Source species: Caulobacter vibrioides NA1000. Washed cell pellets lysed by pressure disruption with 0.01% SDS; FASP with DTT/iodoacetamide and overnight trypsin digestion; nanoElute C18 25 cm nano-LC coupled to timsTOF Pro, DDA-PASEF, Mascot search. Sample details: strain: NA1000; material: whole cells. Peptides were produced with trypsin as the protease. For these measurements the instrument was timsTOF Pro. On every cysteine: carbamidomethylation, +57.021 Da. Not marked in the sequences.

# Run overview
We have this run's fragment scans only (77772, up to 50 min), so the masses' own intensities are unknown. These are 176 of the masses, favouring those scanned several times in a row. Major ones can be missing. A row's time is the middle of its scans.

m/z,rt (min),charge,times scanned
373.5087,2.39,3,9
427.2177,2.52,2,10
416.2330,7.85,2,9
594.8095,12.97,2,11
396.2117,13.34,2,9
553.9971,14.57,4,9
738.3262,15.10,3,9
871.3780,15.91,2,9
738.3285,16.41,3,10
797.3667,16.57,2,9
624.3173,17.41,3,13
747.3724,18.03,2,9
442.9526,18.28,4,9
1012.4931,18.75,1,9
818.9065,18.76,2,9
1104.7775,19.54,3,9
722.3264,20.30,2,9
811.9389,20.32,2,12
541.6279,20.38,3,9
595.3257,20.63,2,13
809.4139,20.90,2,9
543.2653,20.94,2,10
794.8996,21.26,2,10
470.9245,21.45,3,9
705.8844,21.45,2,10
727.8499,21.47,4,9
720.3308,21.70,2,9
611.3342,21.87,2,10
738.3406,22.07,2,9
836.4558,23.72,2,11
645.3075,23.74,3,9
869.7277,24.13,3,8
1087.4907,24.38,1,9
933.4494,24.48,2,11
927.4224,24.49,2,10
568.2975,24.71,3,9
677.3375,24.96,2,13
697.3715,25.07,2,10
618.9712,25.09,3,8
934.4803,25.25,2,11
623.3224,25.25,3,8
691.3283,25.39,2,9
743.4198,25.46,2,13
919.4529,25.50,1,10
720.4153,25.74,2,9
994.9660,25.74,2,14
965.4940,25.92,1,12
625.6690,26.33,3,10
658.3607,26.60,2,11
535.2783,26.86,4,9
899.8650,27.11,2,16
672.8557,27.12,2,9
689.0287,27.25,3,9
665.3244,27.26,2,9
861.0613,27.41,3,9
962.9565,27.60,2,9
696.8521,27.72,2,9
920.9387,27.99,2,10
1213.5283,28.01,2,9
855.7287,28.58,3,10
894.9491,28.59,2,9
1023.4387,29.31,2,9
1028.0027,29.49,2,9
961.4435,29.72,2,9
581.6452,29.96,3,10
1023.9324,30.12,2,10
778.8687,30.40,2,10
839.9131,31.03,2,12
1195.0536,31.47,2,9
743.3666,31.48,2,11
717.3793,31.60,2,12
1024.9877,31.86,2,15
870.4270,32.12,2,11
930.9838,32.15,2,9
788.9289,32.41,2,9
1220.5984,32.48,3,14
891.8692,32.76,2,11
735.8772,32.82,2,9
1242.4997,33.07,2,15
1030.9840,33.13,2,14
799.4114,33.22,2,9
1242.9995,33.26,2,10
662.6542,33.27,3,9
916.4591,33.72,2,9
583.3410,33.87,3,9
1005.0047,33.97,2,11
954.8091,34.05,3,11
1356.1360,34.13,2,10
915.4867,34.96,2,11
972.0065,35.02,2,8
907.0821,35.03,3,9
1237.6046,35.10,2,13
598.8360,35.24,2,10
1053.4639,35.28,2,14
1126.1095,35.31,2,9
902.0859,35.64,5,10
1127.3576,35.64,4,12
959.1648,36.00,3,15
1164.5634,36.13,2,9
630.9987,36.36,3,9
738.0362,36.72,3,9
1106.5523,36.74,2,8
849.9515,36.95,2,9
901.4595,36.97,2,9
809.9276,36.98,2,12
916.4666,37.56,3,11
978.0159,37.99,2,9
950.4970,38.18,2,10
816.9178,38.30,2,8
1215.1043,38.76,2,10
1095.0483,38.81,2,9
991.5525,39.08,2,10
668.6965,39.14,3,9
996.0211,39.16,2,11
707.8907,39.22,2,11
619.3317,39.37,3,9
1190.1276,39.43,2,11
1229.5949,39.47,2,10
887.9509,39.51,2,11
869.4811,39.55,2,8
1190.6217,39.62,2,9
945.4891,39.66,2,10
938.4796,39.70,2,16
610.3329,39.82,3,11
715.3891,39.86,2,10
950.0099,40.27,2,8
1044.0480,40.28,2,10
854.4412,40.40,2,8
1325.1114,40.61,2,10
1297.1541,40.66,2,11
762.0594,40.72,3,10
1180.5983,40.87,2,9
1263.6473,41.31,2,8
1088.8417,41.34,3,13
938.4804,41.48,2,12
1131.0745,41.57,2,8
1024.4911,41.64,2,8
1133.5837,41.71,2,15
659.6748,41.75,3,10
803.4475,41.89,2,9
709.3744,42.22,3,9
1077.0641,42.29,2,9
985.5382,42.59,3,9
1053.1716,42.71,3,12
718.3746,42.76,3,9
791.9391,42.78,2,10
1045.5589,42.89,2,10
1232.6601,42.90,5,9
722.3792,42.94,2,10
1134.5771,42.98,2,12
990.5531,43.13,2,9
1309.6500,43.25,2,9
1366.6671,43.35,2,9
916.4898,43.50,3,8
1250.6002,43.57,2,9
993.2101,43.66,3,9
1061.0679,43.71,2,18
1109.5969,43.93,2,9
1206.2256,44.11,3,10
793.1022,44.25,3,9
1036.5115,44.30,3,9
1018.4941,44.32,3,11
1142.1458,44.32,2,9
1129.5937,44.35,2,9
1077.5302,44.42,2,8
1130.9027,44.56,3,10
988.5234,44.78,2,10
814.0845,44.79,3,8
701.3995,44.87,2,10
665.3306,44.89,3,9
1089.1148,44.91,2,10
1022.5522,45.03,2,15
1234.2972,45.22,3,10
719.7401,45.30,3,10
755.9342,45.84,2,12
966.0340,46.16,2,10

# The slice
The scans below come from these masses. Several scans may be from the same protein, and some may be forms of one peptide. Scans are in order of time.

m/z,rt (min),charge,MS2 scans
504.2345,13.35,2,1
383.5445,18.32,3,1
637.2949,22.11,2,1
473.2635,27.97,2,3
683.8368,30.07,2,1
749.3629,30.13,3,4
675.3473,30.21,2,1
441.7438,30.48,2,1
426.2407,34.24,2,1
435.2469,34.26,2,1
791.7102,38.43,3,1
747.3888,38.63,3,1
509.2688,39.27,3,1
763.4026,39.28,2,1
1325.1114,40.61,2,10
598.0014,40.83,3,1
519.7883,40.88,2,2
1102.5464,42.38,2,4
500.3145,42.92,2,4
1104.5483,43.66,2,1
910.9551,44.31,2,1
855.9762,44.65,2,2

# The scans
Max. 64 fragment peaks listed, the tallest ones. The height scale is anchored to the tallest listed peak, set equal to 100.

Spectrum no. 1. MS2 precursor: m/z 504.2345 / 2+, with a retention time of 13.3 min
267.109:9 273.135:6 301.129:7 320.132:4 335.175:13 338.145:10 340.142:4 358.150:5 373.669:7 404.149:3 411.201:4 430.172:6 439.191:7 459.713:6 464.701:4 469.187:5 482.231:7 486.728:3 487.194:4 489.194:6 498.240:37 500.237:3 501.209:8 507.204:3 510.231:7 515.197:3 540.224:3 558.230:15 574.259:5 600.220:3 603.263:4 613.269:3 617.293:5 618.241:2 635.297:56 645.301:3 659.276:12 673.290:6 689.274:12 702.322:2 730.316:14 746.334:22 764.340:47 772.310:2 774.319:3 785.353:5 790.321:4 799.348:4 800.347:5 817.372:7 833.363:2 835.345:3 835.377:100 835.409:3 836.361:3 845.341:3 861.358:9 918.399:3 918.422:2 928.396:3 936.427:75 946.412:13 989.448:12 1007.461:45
Top hit: ATAEHYGMK
Chance of being right: 99%
Source protein: Chromosomal replication initiator protein DnaA (dnaA, B8GWW5)
Fragment annotation: {"267.109": "int. EH", "273.135": "int. HY-CO", "301.129": "int. HY", "335.175": "y3", "338.145": "int. AEH", "358.150": "int. HYG", "373.669": "y6-H2O^2", "430.172": "int. EHY", "439.191": "int. TAEH", "459.713": "y8-H2O^2", "487.194": "int. EHYG", "489.194": "int. HYGM", "498.240": "y4", "501.209": "int. AEHY", "510.231": "b5", "635.297": "y5", "645.301": "a6", "673.290": "b6", "702.322": "a7", "730.316": "b7", "746.334": "y6-H2O", "764.340": "y6", "817.372": "y7-H2O", "833.363": "a8", "835.377": "y7", "861.358": "b8", "918.422": "y8-H2O", "936.427": "y8", "1007.461": "prec"}

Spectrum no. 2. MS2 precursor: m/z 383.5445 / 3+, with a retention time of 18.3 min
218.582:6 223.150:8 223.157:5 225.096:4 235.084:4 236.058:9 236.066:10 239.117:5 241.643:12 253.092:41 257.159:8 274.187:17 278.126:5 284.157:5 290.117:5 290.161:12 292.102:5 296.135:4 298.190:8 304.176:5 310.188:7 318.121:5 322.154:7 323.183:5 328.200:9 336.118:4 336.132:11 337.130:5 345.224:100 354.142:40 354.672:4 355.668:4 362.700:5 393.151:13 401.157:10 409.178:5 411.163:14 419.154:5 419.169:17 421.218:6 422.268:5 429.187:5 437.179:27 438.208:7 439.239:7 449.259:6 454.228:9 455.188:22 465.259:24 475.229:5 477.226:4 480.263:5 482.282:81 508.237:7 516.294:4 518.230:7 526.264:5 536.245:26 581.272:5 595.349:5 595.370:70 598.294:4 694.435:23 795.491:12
Top hit: DHTTVLHAVR
Chance of being right: 99%
Source protein: Chromosomal replication initiator protein DnaA (dnaA, B8GWW5)
Fragment annotation: {"225.096": "a2", "235.084": "b2-H2O", "241.643": "y4^2", "253.092": "b2", "257.159": "y2-NH3", "274.187": "y2", "298.190": "y5^2", "328.200": "y3-NH3", "336.132": "b3-H2O", "345.224": "y3", "354.142": "b3", "437.179": "b4-H2O", "455.188": "b4", "465.259": "y4-NH3", "482.282": "y4", "536.245": "b5-H2O", "595.370": "y5", "694.435": "y6", "795.491": "y7"}

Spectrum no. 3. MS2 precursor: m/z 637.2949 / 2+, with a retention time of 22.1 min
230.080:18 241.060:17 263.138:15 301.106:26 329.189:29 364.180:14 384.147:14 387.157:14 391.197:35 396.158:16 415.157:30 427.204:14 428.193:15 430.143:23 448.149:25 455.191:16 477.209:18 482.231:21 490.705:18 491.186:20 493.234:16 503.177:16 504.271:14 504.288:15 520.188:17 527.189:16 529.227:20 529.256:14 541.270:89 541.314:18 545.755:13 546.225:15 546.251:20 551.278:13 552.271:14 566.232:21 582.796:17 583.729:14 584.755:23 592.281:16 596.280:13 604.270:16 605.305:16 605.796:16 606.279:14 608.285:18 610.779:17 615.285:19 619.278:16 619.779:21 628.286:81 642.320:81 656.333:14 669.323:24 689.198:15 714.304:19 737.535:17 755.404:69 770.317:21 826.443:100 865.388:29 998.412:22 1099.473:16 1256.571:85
Top hit: DGGAM[Oxidation]AITPDGPR
Chance of being right: 99%
Source protein: Lysophospholipid acyltransferase (CCNA_00306, A0A0H3C491)
Fragment annotation: {"230.080": "b3", "329.189": "y3", "430.143": "b5-H2O", "448.149": "b5", "455.191": "b6-CH4SO", "541.270": "y5", "551.278": "y11^2", "628.286": "prec-H2O^2", "642.320": "y6", "669.323": "b8-CH4SO", "755.404": "y7", "826.443": "y8", "1099.473": "b12"}

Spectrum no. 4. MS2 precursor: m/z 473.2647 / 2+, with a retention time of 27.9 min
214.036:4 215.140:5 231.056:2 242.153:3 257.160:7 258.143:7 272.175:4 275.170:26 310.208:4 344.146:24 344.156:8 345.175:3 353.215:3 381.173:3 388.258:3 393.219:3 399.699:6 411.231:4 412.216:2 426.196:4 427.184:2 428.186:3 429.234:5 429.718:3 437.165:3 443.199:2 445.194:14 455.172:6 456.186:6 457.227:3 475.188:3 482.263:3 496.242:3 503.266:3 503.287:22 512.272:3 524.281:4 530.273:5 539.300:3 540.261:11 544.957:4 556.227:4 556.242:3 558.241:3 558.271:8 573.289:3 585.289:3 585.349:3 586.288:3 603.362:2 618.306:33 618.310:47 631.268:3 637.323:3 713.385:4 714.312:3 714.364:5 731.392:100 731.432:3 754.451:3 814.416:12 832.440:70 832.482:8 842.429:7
Top hit: ITIDDIQK
Chance of being right: 99%
Source protein: Chromosomal replication initiator protein DnaA (dnaA, B8GWW5)
Fragment annotation: {"215.140": "b2", "257.160": "y2-H2O", "258.143": "y2-NH3", "275.170": "y2", "310.208": "b3-H2O", "344.146": "int. IDD", "388.258": "y3", "445.194": "int. TIDD", "457.227": "int. IDDI", "503.287": "y4", "540.261": "b5-H2O", "558.271": "b5", "618.310": "y5", "713.385": "y6-H2O", "714.364": "y6-NH3", "731.392": "y6", "814.416": "y7-H2O", "832.440": "y7"}

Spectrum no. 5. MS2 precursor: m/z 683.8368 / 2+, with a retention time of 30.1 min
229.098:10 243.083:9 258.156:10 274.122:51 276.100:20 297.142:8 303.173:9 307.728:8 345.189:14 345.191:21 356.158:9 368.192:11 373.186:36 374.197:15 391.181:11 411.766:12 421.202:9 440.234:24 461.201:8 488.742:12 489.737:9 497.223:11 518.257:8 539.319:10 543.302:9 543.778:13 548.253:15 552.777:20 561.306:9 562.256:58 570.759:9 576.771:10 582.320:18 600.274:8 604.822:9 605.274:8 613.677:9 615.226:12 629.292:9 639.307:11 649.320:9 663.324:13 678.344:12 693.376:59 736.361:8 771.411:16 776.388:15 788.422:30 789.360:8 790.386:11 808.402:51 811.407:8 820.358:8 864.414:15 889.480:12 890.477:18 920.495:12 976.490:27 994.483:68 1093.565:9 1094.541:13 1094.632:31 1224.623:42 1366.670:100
Top hit: AAMVWDGPVHAGR
Chance of being right: 99%
Source protein: Lysophospholipid acyltransferase (CCNA_00306, A0A0H3C491)
Fragment annotation: {"274.122": "b3", "303.173": "y3", "345.191": "a4", "373.186": "b4", "440.234": "y4", "488.742": "y9-H2O^2", "639.307": "y12-H2O^2", "693.376": "y7", "790.386": "y8-H2O", "808.402": "y8", "976.490": "y9-H2O", "994.483": "y9", "1093.565": "y10", "1366.670": "prec"}

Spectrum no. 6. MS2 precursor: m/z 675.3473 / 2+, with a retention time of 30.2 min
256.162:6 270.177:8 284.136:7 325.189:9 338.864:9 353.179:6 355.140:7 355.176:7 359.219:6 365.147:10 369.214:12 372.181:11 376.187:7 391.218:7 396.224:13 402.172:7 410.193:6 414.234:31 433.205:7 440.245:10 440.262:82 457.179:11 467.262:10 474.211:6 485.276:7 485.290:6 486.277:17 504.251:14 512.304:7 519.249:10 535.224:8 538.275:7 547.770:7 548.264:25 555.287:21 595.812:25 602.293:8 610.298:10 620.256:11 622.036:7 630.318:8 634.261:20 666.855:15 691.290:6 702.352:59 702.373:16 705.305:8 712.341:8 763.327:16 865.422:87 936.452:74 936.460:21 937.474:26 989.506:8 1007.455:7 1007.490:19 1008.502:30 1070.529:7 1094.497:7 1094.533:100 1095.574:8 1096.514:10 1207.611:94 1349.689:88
Top hit: AAISAAYFDHGVK
Chance of being right: 99%
Source protein: ornithine decarboxylase (CCNA_00365, A0A0H3C6N1)
Fragment annotation: {"256.162": "b3", "325.189": "b4-H2O", "396.224": "b5-H2O", "414.234": "b5", "440.262": "y4", "467.262": "b6-H2O", "485.276": "b6", "504.251": "y9^2", "547.770": "y10^2", "555.287": "y5", "602.293": "b12^2", "630.318": "b7-H2O", "702.352": "y6", "865.422": "y7", "936.460": "y8", "1007.490": "y9", "1094.533": "y10", "1207.611": "y11", "1349.689": "prec"}

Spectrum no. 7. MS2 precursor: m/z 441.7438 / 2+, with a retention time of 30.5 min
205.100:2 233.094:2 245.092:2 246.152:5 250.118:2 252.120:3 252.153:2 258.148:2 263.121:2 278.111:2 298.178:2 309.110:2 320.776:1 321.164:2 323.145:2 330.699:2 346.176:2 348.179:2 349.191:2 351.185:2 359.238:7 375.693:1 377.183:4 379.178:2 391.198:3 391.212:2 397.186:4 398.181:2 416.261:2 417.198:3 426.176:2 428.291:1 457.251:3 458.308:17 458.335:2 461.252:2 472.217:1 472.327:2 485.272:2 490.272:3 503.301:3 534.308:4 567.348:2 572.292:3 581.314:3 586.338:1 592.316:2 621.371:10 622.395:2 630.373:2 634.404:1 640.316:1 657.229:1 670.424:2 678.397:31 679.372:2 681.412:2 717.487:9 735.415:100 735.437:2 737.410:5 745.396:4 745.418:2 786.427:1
Top hit: FGGYVLAR
Chance of being right: 99%
Source protein: Rrf2 family protein (CCNA_02708, A0A0H3CAI9)
Fragment annotation: {"205.100": "b2", "246.152": "y2", "278.111": "int. GGY", "359.238": "y3", "377.183": "int. GGYV", "458.308": "y4", "621.371": "y5", "678.397": "y6", "735.415": "y7"}

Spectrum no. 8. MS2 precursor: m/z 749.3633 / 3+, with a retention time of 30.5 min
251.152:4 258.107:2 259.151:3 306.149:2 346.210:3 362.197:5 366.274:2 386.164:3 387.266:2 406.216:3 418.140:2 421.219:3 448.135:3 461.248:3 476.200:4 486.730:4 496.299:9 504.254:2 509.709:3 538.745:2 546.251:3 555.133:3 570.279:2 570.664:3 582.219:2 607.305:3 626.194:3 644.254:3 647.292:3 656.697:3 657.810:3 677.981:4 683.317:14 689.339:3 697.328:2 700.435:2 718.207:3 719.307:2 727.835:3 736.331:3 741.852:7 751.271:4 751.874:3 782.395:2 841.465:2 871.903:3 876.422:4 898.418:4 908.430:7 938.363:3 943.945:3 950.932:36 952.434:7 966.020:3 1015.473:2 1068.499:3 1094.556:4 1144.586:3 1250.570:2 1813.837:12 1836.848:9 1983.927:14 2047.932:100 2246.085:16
Top hit: VVFSADRPPSAM[Oxidation]TEMDAHLR
Chance of being right: 85%
Other contenders: VVFSADRPPSAMTEM[Oxidation]DAHLR (confidence 5%)
The site of the modification is ambiguous.
Source protein: Chromosomal replication initiator protein DnaA (dnaA, B8GWW5)
Fragment annotation (first sequence): {"346.210": "b3", "486.730": "y8^2", "496.299": "y4", "683.317": "y18^3", "727.835": "y13-NH3^2", "736.331": "y13^2", "871.903": "y15^2", "898.418": "y16-H2O^2", "950.932": "y17^2", "1015.473": "y18-H2O^2", "1813.837": "y16", "1983.927": "y18-CH4SO", "2047.932": "y18"}

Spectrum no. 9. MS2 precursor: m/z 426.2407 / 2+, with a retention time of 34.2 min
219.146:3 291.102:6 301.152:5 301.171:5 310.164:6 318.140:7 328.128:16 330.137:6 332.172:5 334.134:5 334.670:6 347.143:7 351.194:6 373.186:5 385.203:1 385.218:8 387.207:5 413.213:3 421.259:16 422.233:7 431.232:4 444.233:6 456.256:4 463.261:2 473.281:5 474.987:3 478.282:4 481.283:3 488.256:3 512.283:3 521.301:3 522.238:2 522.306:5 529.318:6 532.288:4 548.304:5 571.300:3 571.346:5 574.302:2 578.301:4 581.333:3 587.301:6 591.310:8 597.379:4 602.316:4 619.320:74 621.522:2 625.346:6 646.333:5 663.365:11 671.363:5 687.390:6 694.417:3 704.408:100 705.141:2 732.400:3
Top hit: FLS[Dehydrated]TFVR
Chance of being right: 85%
Source protein: Chromosomal replication initiator protein DnaA (dnaA, B8GWW5)
Fragment annotation: {"421.259": "y3", "431.232": "b4", "522.306": "y4", "574.302": "y5-NH3", "578.301": "b5", "687.390": "y6-NH3", "704.408": "y6"}

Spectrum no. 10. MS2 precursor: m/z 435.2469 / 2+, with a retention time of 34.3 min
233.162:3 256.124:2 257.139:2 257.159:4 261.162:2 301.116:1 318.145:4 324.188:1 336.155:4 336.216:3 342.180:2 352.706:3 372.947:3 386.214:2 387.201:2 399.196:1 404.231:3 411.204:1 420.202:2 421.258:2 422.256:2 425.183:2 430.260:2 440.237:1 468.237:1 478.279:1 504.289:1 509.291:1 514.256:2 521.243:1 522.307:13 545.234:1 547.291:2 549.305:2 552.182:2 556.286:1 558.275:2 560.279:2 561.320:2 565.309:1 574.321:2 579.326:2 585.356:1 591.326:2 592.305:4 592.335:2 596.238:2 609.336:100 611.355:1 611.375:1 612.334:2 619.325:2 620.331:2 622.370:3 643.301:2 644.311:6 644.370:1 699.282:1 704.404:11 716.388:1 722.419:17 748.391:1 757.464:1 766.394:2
Compared with scan 9, the neutral mass is about 18.01 Da heavier. Recurring here: that scan's y3 and y4. Moved by the same mass: that scan's y6 to 722.419.
Top hit: FLSTFVR
Chance of being right: 99%
Source protein: Chromosomal replication initiator protein DnaA (dnaA, B8GWW5)
Fragment annotation: {"233.162": "a2", "257.159": "y2-NH3", "261.162": "b2", "318.145": "int. STF-H2O", "336.155": "int. STF", "352.706": "y6-H2O^2", "404.231": "y3-NH3", "421.258": "y3", "504.289": "y4-H2O", "522.307": "y4", "591.326": "y5-H2O", "592.305": "y5-NH3", "609.336": "y5", "704.404": "y6-H2O", "722.419": "y6"}

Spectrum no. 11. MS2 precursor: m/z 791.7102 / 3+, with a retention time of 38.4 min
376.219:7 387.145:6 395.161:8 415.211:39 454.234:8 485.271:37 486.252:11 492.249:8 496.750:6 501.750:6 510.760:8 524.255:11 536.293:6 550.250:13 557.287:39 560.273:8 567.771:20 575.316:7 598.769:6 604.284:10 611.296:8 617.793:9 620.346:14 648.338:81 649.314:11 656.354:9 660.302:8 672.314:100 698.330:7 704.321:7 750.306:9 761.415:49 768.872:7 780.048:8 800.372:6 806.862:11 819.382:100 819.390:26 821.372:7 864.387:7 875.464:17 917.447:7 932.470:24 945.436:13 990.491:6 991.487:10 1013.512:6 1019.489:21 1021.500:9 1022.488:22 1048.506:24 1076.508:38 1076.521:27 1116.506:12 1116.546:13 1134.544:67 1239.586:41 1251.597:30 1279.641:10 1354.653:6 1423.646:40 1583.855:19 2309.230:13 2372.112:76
Top hit: KGDALYLNDGSYGSLFDAAHMK
Chance of being right: 99%
Source protein: ornithine decarboxylase (CCNA_00365, A0A0H3C6N1)
Fragment annotation: {"415.211": "y3", "485.271": "b5", "486.252": "y4", "524.255": "b10^2", "557.287": "y5", "567.771": "b11^2", "611.296": "y11-H2O^2", "648.338": "b6", "649.314": "b12^2", "672.314": "y6", "761.415": "b7", "768.872": "b15-H2O^2", "806.862": "y15^2", "819.382": "y7", "875.464": "b8", "932.470": "y8", "990.491": "b9", "1019.489": "y9", "1048.506": "b20^2", "1076.521": "y10", "1116.546": "b11-H2O", "1134.544": "b11", "1239.586": "y11", "1354.653": "b13", "1423.646": "b14-H2O"}

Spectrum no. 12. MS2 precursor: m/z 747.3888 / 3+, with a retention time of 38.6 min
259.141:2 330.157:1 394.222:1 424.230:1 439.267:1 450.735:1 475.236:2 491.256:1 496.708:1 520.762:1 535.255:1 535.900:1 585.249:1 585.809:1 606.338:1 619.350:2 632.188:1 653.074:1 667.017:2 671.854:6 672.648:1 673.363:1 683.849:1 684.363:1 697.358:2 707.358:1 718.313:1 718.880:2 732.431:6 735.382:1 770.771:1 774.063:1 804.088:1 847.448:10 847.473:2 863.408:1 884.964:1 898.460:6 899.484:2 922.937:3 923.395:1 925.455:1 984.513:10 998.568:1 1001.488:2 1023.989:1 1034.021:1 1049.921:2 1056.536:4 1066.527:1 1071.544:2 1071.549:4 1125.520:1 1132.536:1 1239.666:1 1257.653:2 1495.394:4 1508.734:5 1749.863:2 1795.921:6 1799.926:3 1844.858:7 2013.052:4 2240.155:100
Top hit: IEALRAEDSALSHDLETLTR
Chance of being right: 90%
Source protein: Chromosomal replication initiator protein DnaA (dnaA, B8GWW5)
Fragment annotation: {"259.141": "y2-NH3", "424.230": "y7^2", "671.854": "y12^2", "697.358": "b13^2", "732.431": "y6", "847.448": "y7", "898.460": "b8", "984.513": "y8", "1056.536": "b10", "1071.544": "y9", "1508.734": "b14", "2240.155": "prec"}

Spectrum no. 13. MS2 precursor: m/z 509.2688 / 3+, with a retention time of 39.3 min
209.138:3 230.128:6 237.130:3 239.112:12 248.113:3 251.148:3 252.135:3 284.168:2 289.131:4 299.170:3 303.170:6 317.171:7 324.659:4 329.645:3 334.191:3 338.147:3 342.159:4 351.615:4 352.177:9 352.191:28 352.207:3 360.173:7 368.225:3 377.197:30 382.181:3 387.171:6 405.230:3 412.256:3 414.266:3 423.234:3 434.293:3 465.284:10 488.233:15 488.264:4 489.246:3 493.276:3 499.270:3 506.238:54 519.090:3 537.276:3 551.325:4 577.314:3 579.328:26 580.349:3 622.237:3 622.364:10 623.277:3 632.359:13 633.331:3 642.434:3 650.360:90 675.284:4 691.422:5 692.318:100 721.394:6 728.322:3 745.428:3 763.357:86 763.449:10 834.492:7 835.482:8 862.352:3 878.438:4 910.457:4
Top hit: THLLNALAWEAMR
Chance of being right: 99%
Source protein: Chromosomal replication initiator protein DnaA (dnaA, B8GWW5)
Fragment annotation: {"239.112": "b2", "251.148": "int. HL", "289.131": "y2-NH3", "299.170": "int. LNA", "317.171": "b6-NH3^2", "334.191": "b3-H2O", "338.147": "y5-NH3^2", "360.173": "y3-NH3", "377.197": "y3", "382.181": "y6^2", "412.256": "int. LLNA", "465.284": "b4", "488.233": "y4-H2O", "506.238": "y4", "579.328": "b5", "622.364": "a6", "632.359": "b6-H2O", "633.331": "b6-NH3", "650.360": "b6", "675.284": "y5-NH3", "692.318": "y5", "745.428": "b7-H2O", "763.357": "y6", "763.449": "b7", "834.492": "b8"}

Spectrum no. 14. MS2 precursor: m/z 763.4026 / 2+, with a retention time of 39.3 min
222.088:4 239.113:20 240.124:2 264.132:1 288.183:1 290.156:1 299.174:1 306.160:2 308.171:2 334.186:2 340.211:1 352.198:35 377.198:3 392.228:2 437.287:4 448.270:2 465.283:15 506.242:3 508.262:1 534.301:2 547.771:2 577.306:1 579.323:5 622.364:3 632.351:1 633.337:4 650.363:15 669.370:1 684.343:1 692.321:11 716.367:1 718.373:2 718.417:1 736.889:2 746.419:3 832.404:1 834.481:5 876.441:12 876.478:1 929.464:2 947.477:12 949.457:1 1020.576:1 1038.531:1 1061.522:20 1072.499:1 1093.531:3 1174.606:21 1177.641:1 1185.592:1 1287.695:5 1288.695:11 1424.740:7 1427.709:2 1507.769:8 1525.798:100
The same neutral mass as scan 13, in a different charge state and at about the same time. Shared peaks include scan 13's b2, b4, b5, b6, b8, y3, y4 and y5.
Top hit: THLLNALAWEAMR
Chance of being right: 99%
Source protein: Chromosomal replication initiator protein DnaA (dnaA, B8GWW5)
Fragment annotation: {"239.113": "b2", "299.174": "int. LNA", "306.160": "y2", "334.186": "b3-H2O", "352.198": "b3", "377.198": "y3", "437.287": "a4", "465.283": "b4", "506.242": "y4", "579.323": "b5", "622.364": "a6", "632.351": "b6-H2O", "633.337": "b6-NH3", "650.363": "b6", "692.321": "y5", "746.419": "b7-NH3", "834.481": "b8", "876.441": "y7", "929.464": "y8-H2O", "947.477": "y8", "1020.576": "b9", "1061.522": "y9", "1174.606": "y10", "1287.695": "y11", "1424.740": "y12", "1525.798": "prec"}

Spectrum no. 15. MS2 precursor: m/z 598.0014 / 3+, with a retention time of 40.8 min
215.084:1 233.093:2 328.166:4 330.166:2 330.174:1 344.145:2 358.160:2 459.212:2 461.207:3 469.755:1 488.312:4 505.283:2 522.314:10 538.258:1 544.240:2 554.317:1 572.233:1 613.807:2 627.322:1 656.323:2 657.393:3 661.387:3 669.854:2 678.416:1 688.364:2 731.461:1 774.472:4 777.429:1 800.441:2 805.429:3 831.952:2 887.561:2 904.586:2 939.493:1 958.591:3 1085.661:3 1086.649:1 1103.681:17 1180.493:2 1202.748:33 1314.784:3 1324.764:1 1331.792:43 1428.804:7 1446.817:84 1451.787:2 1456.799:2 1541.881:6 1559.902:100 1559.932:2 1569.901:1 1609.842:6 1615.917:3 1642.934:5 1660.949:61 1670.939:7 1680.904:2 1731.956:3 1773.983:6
Top hit: MTLDEVQAILRPHLR
Chance of being right: 99%
Source protein: Chromosomal replication initiator protein DnaA (dnaA, B8GWW5)
Fragment annotation: {"215.084": "b2-H2O", "233.093": "b2", "328.166": "b3-H2O", "330.166": "int. TLD", "344.145": "int. DEV", "358.160": "int. LDE", "459.212": "int. TLDE", "461.207": "b4", "488.312": "y8^2", "522.314": "y4", "554.317": "y14^3", "572.233": "b5-H2O", "657.393": "y11-H2O^2", "661.387": "y5-NH3", "678.416": "y5", "774.472": "y6-NH3", "800.441": "b14-H2O^2", "887.561": "y7-NH3", "904.586": "y7", "958.591": "y8-NH3", "1086.649": "y9-NH3", "1103.681": "y9", "1202.748": "y10", "1331.792": "y11", "1428.804": "y12-H2O", "1446.817": "y12", "1541.881": "y13-H2O", "1559.902": "y13", "1642.934": "y14-H2O", "1660.949": "y14"}

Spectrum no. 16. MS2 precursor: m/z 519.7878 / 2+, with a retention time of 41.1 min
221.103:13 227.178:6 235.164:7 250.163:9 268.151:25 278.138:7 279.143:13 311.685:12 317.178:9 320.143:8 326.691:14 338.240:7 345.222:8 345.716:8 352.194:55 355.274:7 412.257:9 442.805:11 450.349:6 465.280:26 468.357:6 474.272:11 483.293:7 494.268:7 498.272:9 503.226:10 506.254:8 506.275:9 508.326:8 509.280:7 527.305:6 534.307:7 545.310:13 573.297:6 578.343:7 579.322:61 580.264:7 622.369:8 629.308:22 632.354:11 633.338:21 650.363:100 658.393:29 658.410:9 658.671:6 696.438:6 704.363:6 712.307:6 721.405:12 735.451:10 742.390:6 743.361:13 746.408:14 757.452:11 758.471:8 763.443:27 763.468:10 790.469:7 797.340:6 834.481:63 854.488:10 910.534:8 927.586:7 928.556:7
Compared with scan 13, the neutral mass is about 487.22 Da lighter. Recurring here: scan 13's b4, b5, b6, b7 and b8.
Top hit: THLLNALAW
Chance of being right: 98%
Source protein: Chromosomal replication initiator protein DnaA (dnaA, B8GWW5)
Fragment annotation: {"221.103": "b2-H2O", "352.194": "b3", "465.280": "b4", "579.322": "b5", "622.369": "a6", "632.354": "b6-H2O", "633.338": "b6-NH3", "650.363": "b6", "735.451": "a7", "763.443": "b7", "834.481": "b8"}

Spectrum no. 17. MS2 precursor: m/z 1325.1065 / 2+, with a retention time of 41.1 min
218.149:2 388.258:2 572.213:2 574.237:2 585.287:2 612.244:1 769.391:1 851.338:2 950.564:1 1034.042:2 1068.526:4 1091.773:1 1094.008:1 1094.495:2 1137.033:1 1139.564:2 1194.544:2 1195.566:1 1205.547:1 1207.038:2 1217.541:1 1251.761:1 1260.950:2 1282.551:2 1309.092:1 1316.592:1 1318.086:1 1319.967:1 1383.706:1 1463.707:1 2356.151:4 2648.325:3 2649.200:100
Top hit: FNGFGETDTAQVQDAPMASMYGLAK
Chance of being right: 90%
Source protein: ornithine decarboxylase (CCNA_00365, A0A0H3C6N1)
Fragment annotation: {"218.149": "y2", "388.258": "y4", "769.391": "y7", "1068.526": "y10", "1139.564": "y11", "1194.544": "y23^2", "1316.592": "prec-NH3^2", "1463.707": "y14-H2O", "2649.200": "prec"}

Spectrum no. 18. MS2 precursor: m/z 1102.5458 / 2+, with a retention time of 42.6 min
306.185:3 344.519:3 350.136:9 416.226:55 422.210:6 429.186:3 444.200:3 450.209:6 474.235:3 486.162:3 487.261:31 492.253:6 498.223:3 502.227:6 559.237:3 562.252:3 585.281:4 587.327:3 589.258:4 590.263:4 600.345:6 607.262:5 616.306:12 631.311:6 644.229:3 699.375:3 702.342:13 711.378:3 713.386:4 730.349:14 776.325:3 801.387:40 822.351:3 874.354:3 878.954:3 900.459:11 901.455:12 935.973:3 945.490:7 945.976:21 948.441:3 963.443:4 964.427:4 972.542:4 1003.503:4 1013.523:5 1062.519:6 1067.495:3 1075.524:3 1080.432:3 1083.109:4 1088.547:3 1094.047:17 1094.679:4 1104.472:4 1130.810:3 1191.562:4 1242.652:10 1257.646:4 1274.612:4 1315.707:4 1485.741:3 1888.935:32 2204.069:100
Top hit: SFDVASLNEVELVANEAPGSR
Chance of being right: 99%
Source protein: ornithine decarboxylase (CCNA_00365, A0A0H3C6N1)
Fragment annotation: {"350.136": "b3", "416.226": "y4", "487.261": "y5", "502.227": "b5-H2O", "589.258": "b6-H2O", "616.306": "y6", "702.342": "b7-H2O", "730.349": "y7", "801.387": "y8", "900.459": "y9", "901.455": "y9+i", "963.443": "b9", "1013.523": "y10", "1062.519": "b10", "1094.047": "prec-NH3^2", "1191.562": "b11"}

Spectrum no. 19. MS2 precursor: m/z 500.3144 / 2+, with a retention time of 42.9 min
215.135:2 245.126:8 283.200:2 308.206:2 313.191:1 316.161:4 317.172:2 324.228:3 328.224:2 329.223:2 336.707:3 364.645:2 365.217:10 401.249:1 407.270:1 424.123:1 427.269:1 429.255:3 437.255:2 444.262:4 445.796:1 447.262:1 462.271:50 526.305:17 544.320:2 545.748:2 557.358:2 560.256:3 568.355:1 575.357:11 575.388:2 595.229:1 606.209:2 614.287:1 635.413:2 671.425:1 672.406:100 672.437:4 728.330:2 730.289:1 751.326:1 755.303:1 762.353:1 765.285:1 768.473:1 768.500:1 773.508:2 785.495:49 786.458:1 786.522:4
Top hit: TIIPLPFAK
Chance of being right: 99%
Source protein: Lysophospholipid acyltransferase (CCNA_00306, A0A0H3C491)
Fragment annotation: {"215.135": "b2", "324.228": "int. IIP", "328.224": "b3", "336.707": "y6^2", "365.217": "y3", "407.270": "b4-H2O", "444.262": "y4-H2O", "462.271": "y4", "526.305": "int. PLPFA", "575.357": "y5", "635.413": "b6", "672.406": "y6", "768.473": "y7-NH3", "785.495": "y7"}

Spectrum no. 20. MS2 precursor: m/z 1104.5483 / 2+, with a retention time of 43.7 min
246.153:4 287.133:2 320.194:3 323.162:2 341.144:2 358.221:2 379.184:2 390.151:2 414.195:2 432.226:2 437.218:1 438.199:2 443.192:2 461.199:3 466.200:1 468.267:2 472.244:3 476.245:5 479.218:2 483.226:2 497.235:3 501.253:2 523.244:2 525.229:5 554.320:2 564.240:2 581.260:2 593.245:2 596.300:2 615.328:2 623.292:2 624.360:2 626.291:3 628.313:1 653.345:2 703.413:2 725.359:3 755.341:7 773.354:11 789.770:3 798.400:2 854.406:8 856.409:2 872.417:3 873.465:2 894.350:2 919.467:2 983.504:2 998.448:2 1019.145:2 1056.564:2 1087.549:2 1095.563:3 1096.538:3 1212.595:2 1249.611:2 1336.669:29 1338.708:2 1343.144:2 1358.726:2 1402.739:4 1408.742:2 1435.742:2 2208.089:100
Top hit: FTFETFVPGPANEFAHAVAR
Chance of being right: 90%
Source protein: Chromosomal replication initiator protein DnaA (dnaA, B8GWW5)
Fragment annotation: {"246.153": "y2", "497.235": "a4", "525.229": "b4", "624.360": "y6", "626.291": "b5", "755.341": "b6-H2O", "773.354": "b6", "854.406": "b7-H2O", "872.417": "b7", "1095.563": "prec-H2O^2", "1336.669": "y13", "1435.742": "y14", "2208.089": "prec"}

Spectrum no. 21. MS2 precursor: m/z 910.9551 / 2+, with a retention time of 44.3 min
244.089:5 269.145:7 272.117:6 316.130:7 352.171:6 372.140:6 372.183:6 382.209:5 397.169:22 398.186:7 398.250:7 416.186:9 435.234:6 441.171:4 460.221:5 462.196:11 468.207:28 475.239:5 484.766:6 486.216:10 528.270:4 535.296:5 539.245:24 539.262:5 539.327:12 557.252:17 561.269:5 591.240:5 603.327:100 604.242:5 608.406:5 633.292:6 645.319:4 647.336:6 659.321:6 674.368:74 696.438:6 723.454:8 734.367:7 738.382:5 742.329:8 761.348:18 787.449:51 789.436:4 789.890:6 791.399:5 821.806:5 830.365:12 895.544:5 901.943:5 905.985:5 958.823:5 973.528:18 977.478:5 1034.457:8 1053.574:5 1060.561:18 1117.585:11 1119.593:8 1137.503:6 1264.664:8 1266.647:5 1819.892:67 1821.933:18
Top hit: ELGDAAFGSWIAPAM[Oxidation]LR
Chance of being right: 99%
Source protein: Chromosomal replication initiator protein DnaA (dnaA, B8GWW5)
Fragment annotation: {"316.130": "int. PAM[Oxidation]", "397.169": "b4-H2O", "435.234": "y3", "468.207": "b5-H2O", "486.216": "b5", "539.245": "b6-H2O", "539.327": "y5-CH4SO", "557.252": "b6", "603.327": "y5", "674.368": "y6", "723.454": "y7-CH4SO", "761.348": "b8", "787.449": "y7", "789.890": "y15^2", "830.365": "b9-H2O", "901.943": "prec-H2O^2", "973.528": "y8", "1034.457": "b10", "1060.561": "y9", "1117.585": "y10", "1264.664": "y11"}

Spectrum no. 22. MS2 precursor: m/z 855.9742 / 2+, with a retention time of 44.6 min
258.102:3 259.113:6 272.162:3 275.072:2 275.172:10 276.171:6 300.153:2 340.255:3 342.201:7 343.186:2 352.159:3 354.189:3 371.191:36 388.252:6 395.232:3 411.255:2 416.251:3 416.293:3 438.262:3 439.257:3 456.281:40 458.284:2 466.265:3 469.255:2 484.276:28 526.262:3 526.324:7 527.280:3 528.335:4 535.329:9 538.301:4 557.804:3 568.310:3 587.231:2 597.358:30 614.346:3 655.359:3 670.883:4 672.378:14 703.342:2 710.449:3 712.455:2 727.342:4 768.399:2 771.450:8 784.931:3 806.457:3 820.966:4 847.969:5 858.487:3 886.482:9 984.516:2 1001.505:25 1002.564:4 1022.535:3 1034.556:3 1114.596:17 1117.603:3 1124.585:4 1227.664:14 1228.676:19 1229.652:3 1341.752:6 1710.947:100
Top hit: AADLLIIDDVHFIAGK
Chance of being right: 99%
Source protein: Chromosomal replication initiator protein DnaA (dnaA, B8GWW5)
Fragment annotation: {"275.172": "y3", "342.201": "int. DLL", "352.159": "int. DVH", "371.191": "b4", "388.252": "y4", "456.281": "a5", "466.265": "b5-H2O", "469.255": "int. HFIA", "484.276": "b5", "535.329": "y5", "557.804": "y10^2", "597.358": "b6", "614.346": "y11^2", "655.359": "y6-NH3", "670.883": "y12^2", "672.378": "y6", "710.449": "b7", "771.450": "y7", "784.931": "y14^2", "886.482": "y8", "1001.505": "y9", "1114.596": "y10", "1227.664": "y11", "1228.676": "y11+i", "1710.947": "prec"}

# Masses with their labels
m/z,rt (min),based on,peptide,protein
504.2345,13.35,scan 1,ATAEHYGMK,dnaA
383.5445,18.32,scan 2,DHTTVLHAVR,dnaA
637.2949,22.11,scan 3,DGGAM[Oxidation]AITPDGPR,Lysophospholipid acyltransferase (A0A0H3C491)
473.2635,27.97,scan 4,ITIDDIQK,dnaA
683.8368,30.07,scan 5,AAMVWDGPVHAGR,Lysophospholipid acyltransferase (A0A0H3C491)
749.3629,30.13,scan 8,VVFSADRPPSAM[Oxidation]TEMDAHLR (site uncertain),dnaA
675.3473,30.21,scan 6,AAISAAYFDHGVK,ornithine decarboxylase (A0A0H3C6N1)
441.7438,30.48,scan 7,FGGYVLAR,Rrf2 family protein (A0A0H3CAI9)
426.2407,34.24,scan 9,FLS[Dehydrated]TFVR,dnaA
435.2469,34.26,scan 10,FLSTFVR,dnaA
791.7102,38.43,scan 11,KGDALYLNDGSYGSLFDAAHMK,ornithine decarboxylase (A0A0H3C6N1)
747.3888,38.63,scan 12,IEALRAEDSALSHDLETLTR,dnaA
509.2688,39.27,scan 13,THLLNALAWEAMR,dnaA
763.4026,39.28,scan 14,THLLNALAWEAMR,dnaA
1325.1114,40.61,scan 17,FNGFGETDTAQVQDAPMASMYGLAK,ornithine decarboxylase (A0A0H3C6N1)
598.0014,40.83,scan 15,MTLDEVQAILRPHLR,dnaA
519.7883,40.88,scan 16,THLLNALAW,dnaA
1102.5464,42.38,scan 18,SFDVASLNEVELVANEAPGSR,ornithine decarboxylase (A0A0H3C6N1)
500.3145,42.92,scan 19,TIIPLPFAK,Lysophospholipid acyltransferase (A0A0H3C491)
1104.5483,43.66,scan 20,FTFETFVPGPANEFAHAVAR,dnaA
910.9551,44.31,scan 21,ELGDAAFGSWIAPAM[Oxidation]LR,dnaA
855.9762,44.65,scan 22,AADLLIIDDVHFIAGK,dnaA

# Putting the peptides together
- Scans 1, 2, 4, 8, 9, 10, 12, 13, 14, 15, 16, 20, 21 and 22: 12 peptides of Chromosomal replication initiator protein DnaA (dnaA, B8GWW5). These scans cover residues 37-53, 153-172, 196-208, 223-229, 245-260, 281-300, 377-391, 397-413, 456-465 and 467-486 of its 490 residues.
- Scans 3, 5 and 19: 3 peptides of Lysophospholipid acyltransferase (CCNA_00306, A0A0H3C491). These scans cover residues 131-143 and 183-204 of its 237 residues.
- Scans 6, 11, 17 and 18: 4 peptides of ornithine decarboxylase (CCNA_00365, A0A0H3C6N1). These scans cover residues 66-86, 97-109, 275-296 and 363-387 of its 419 residues.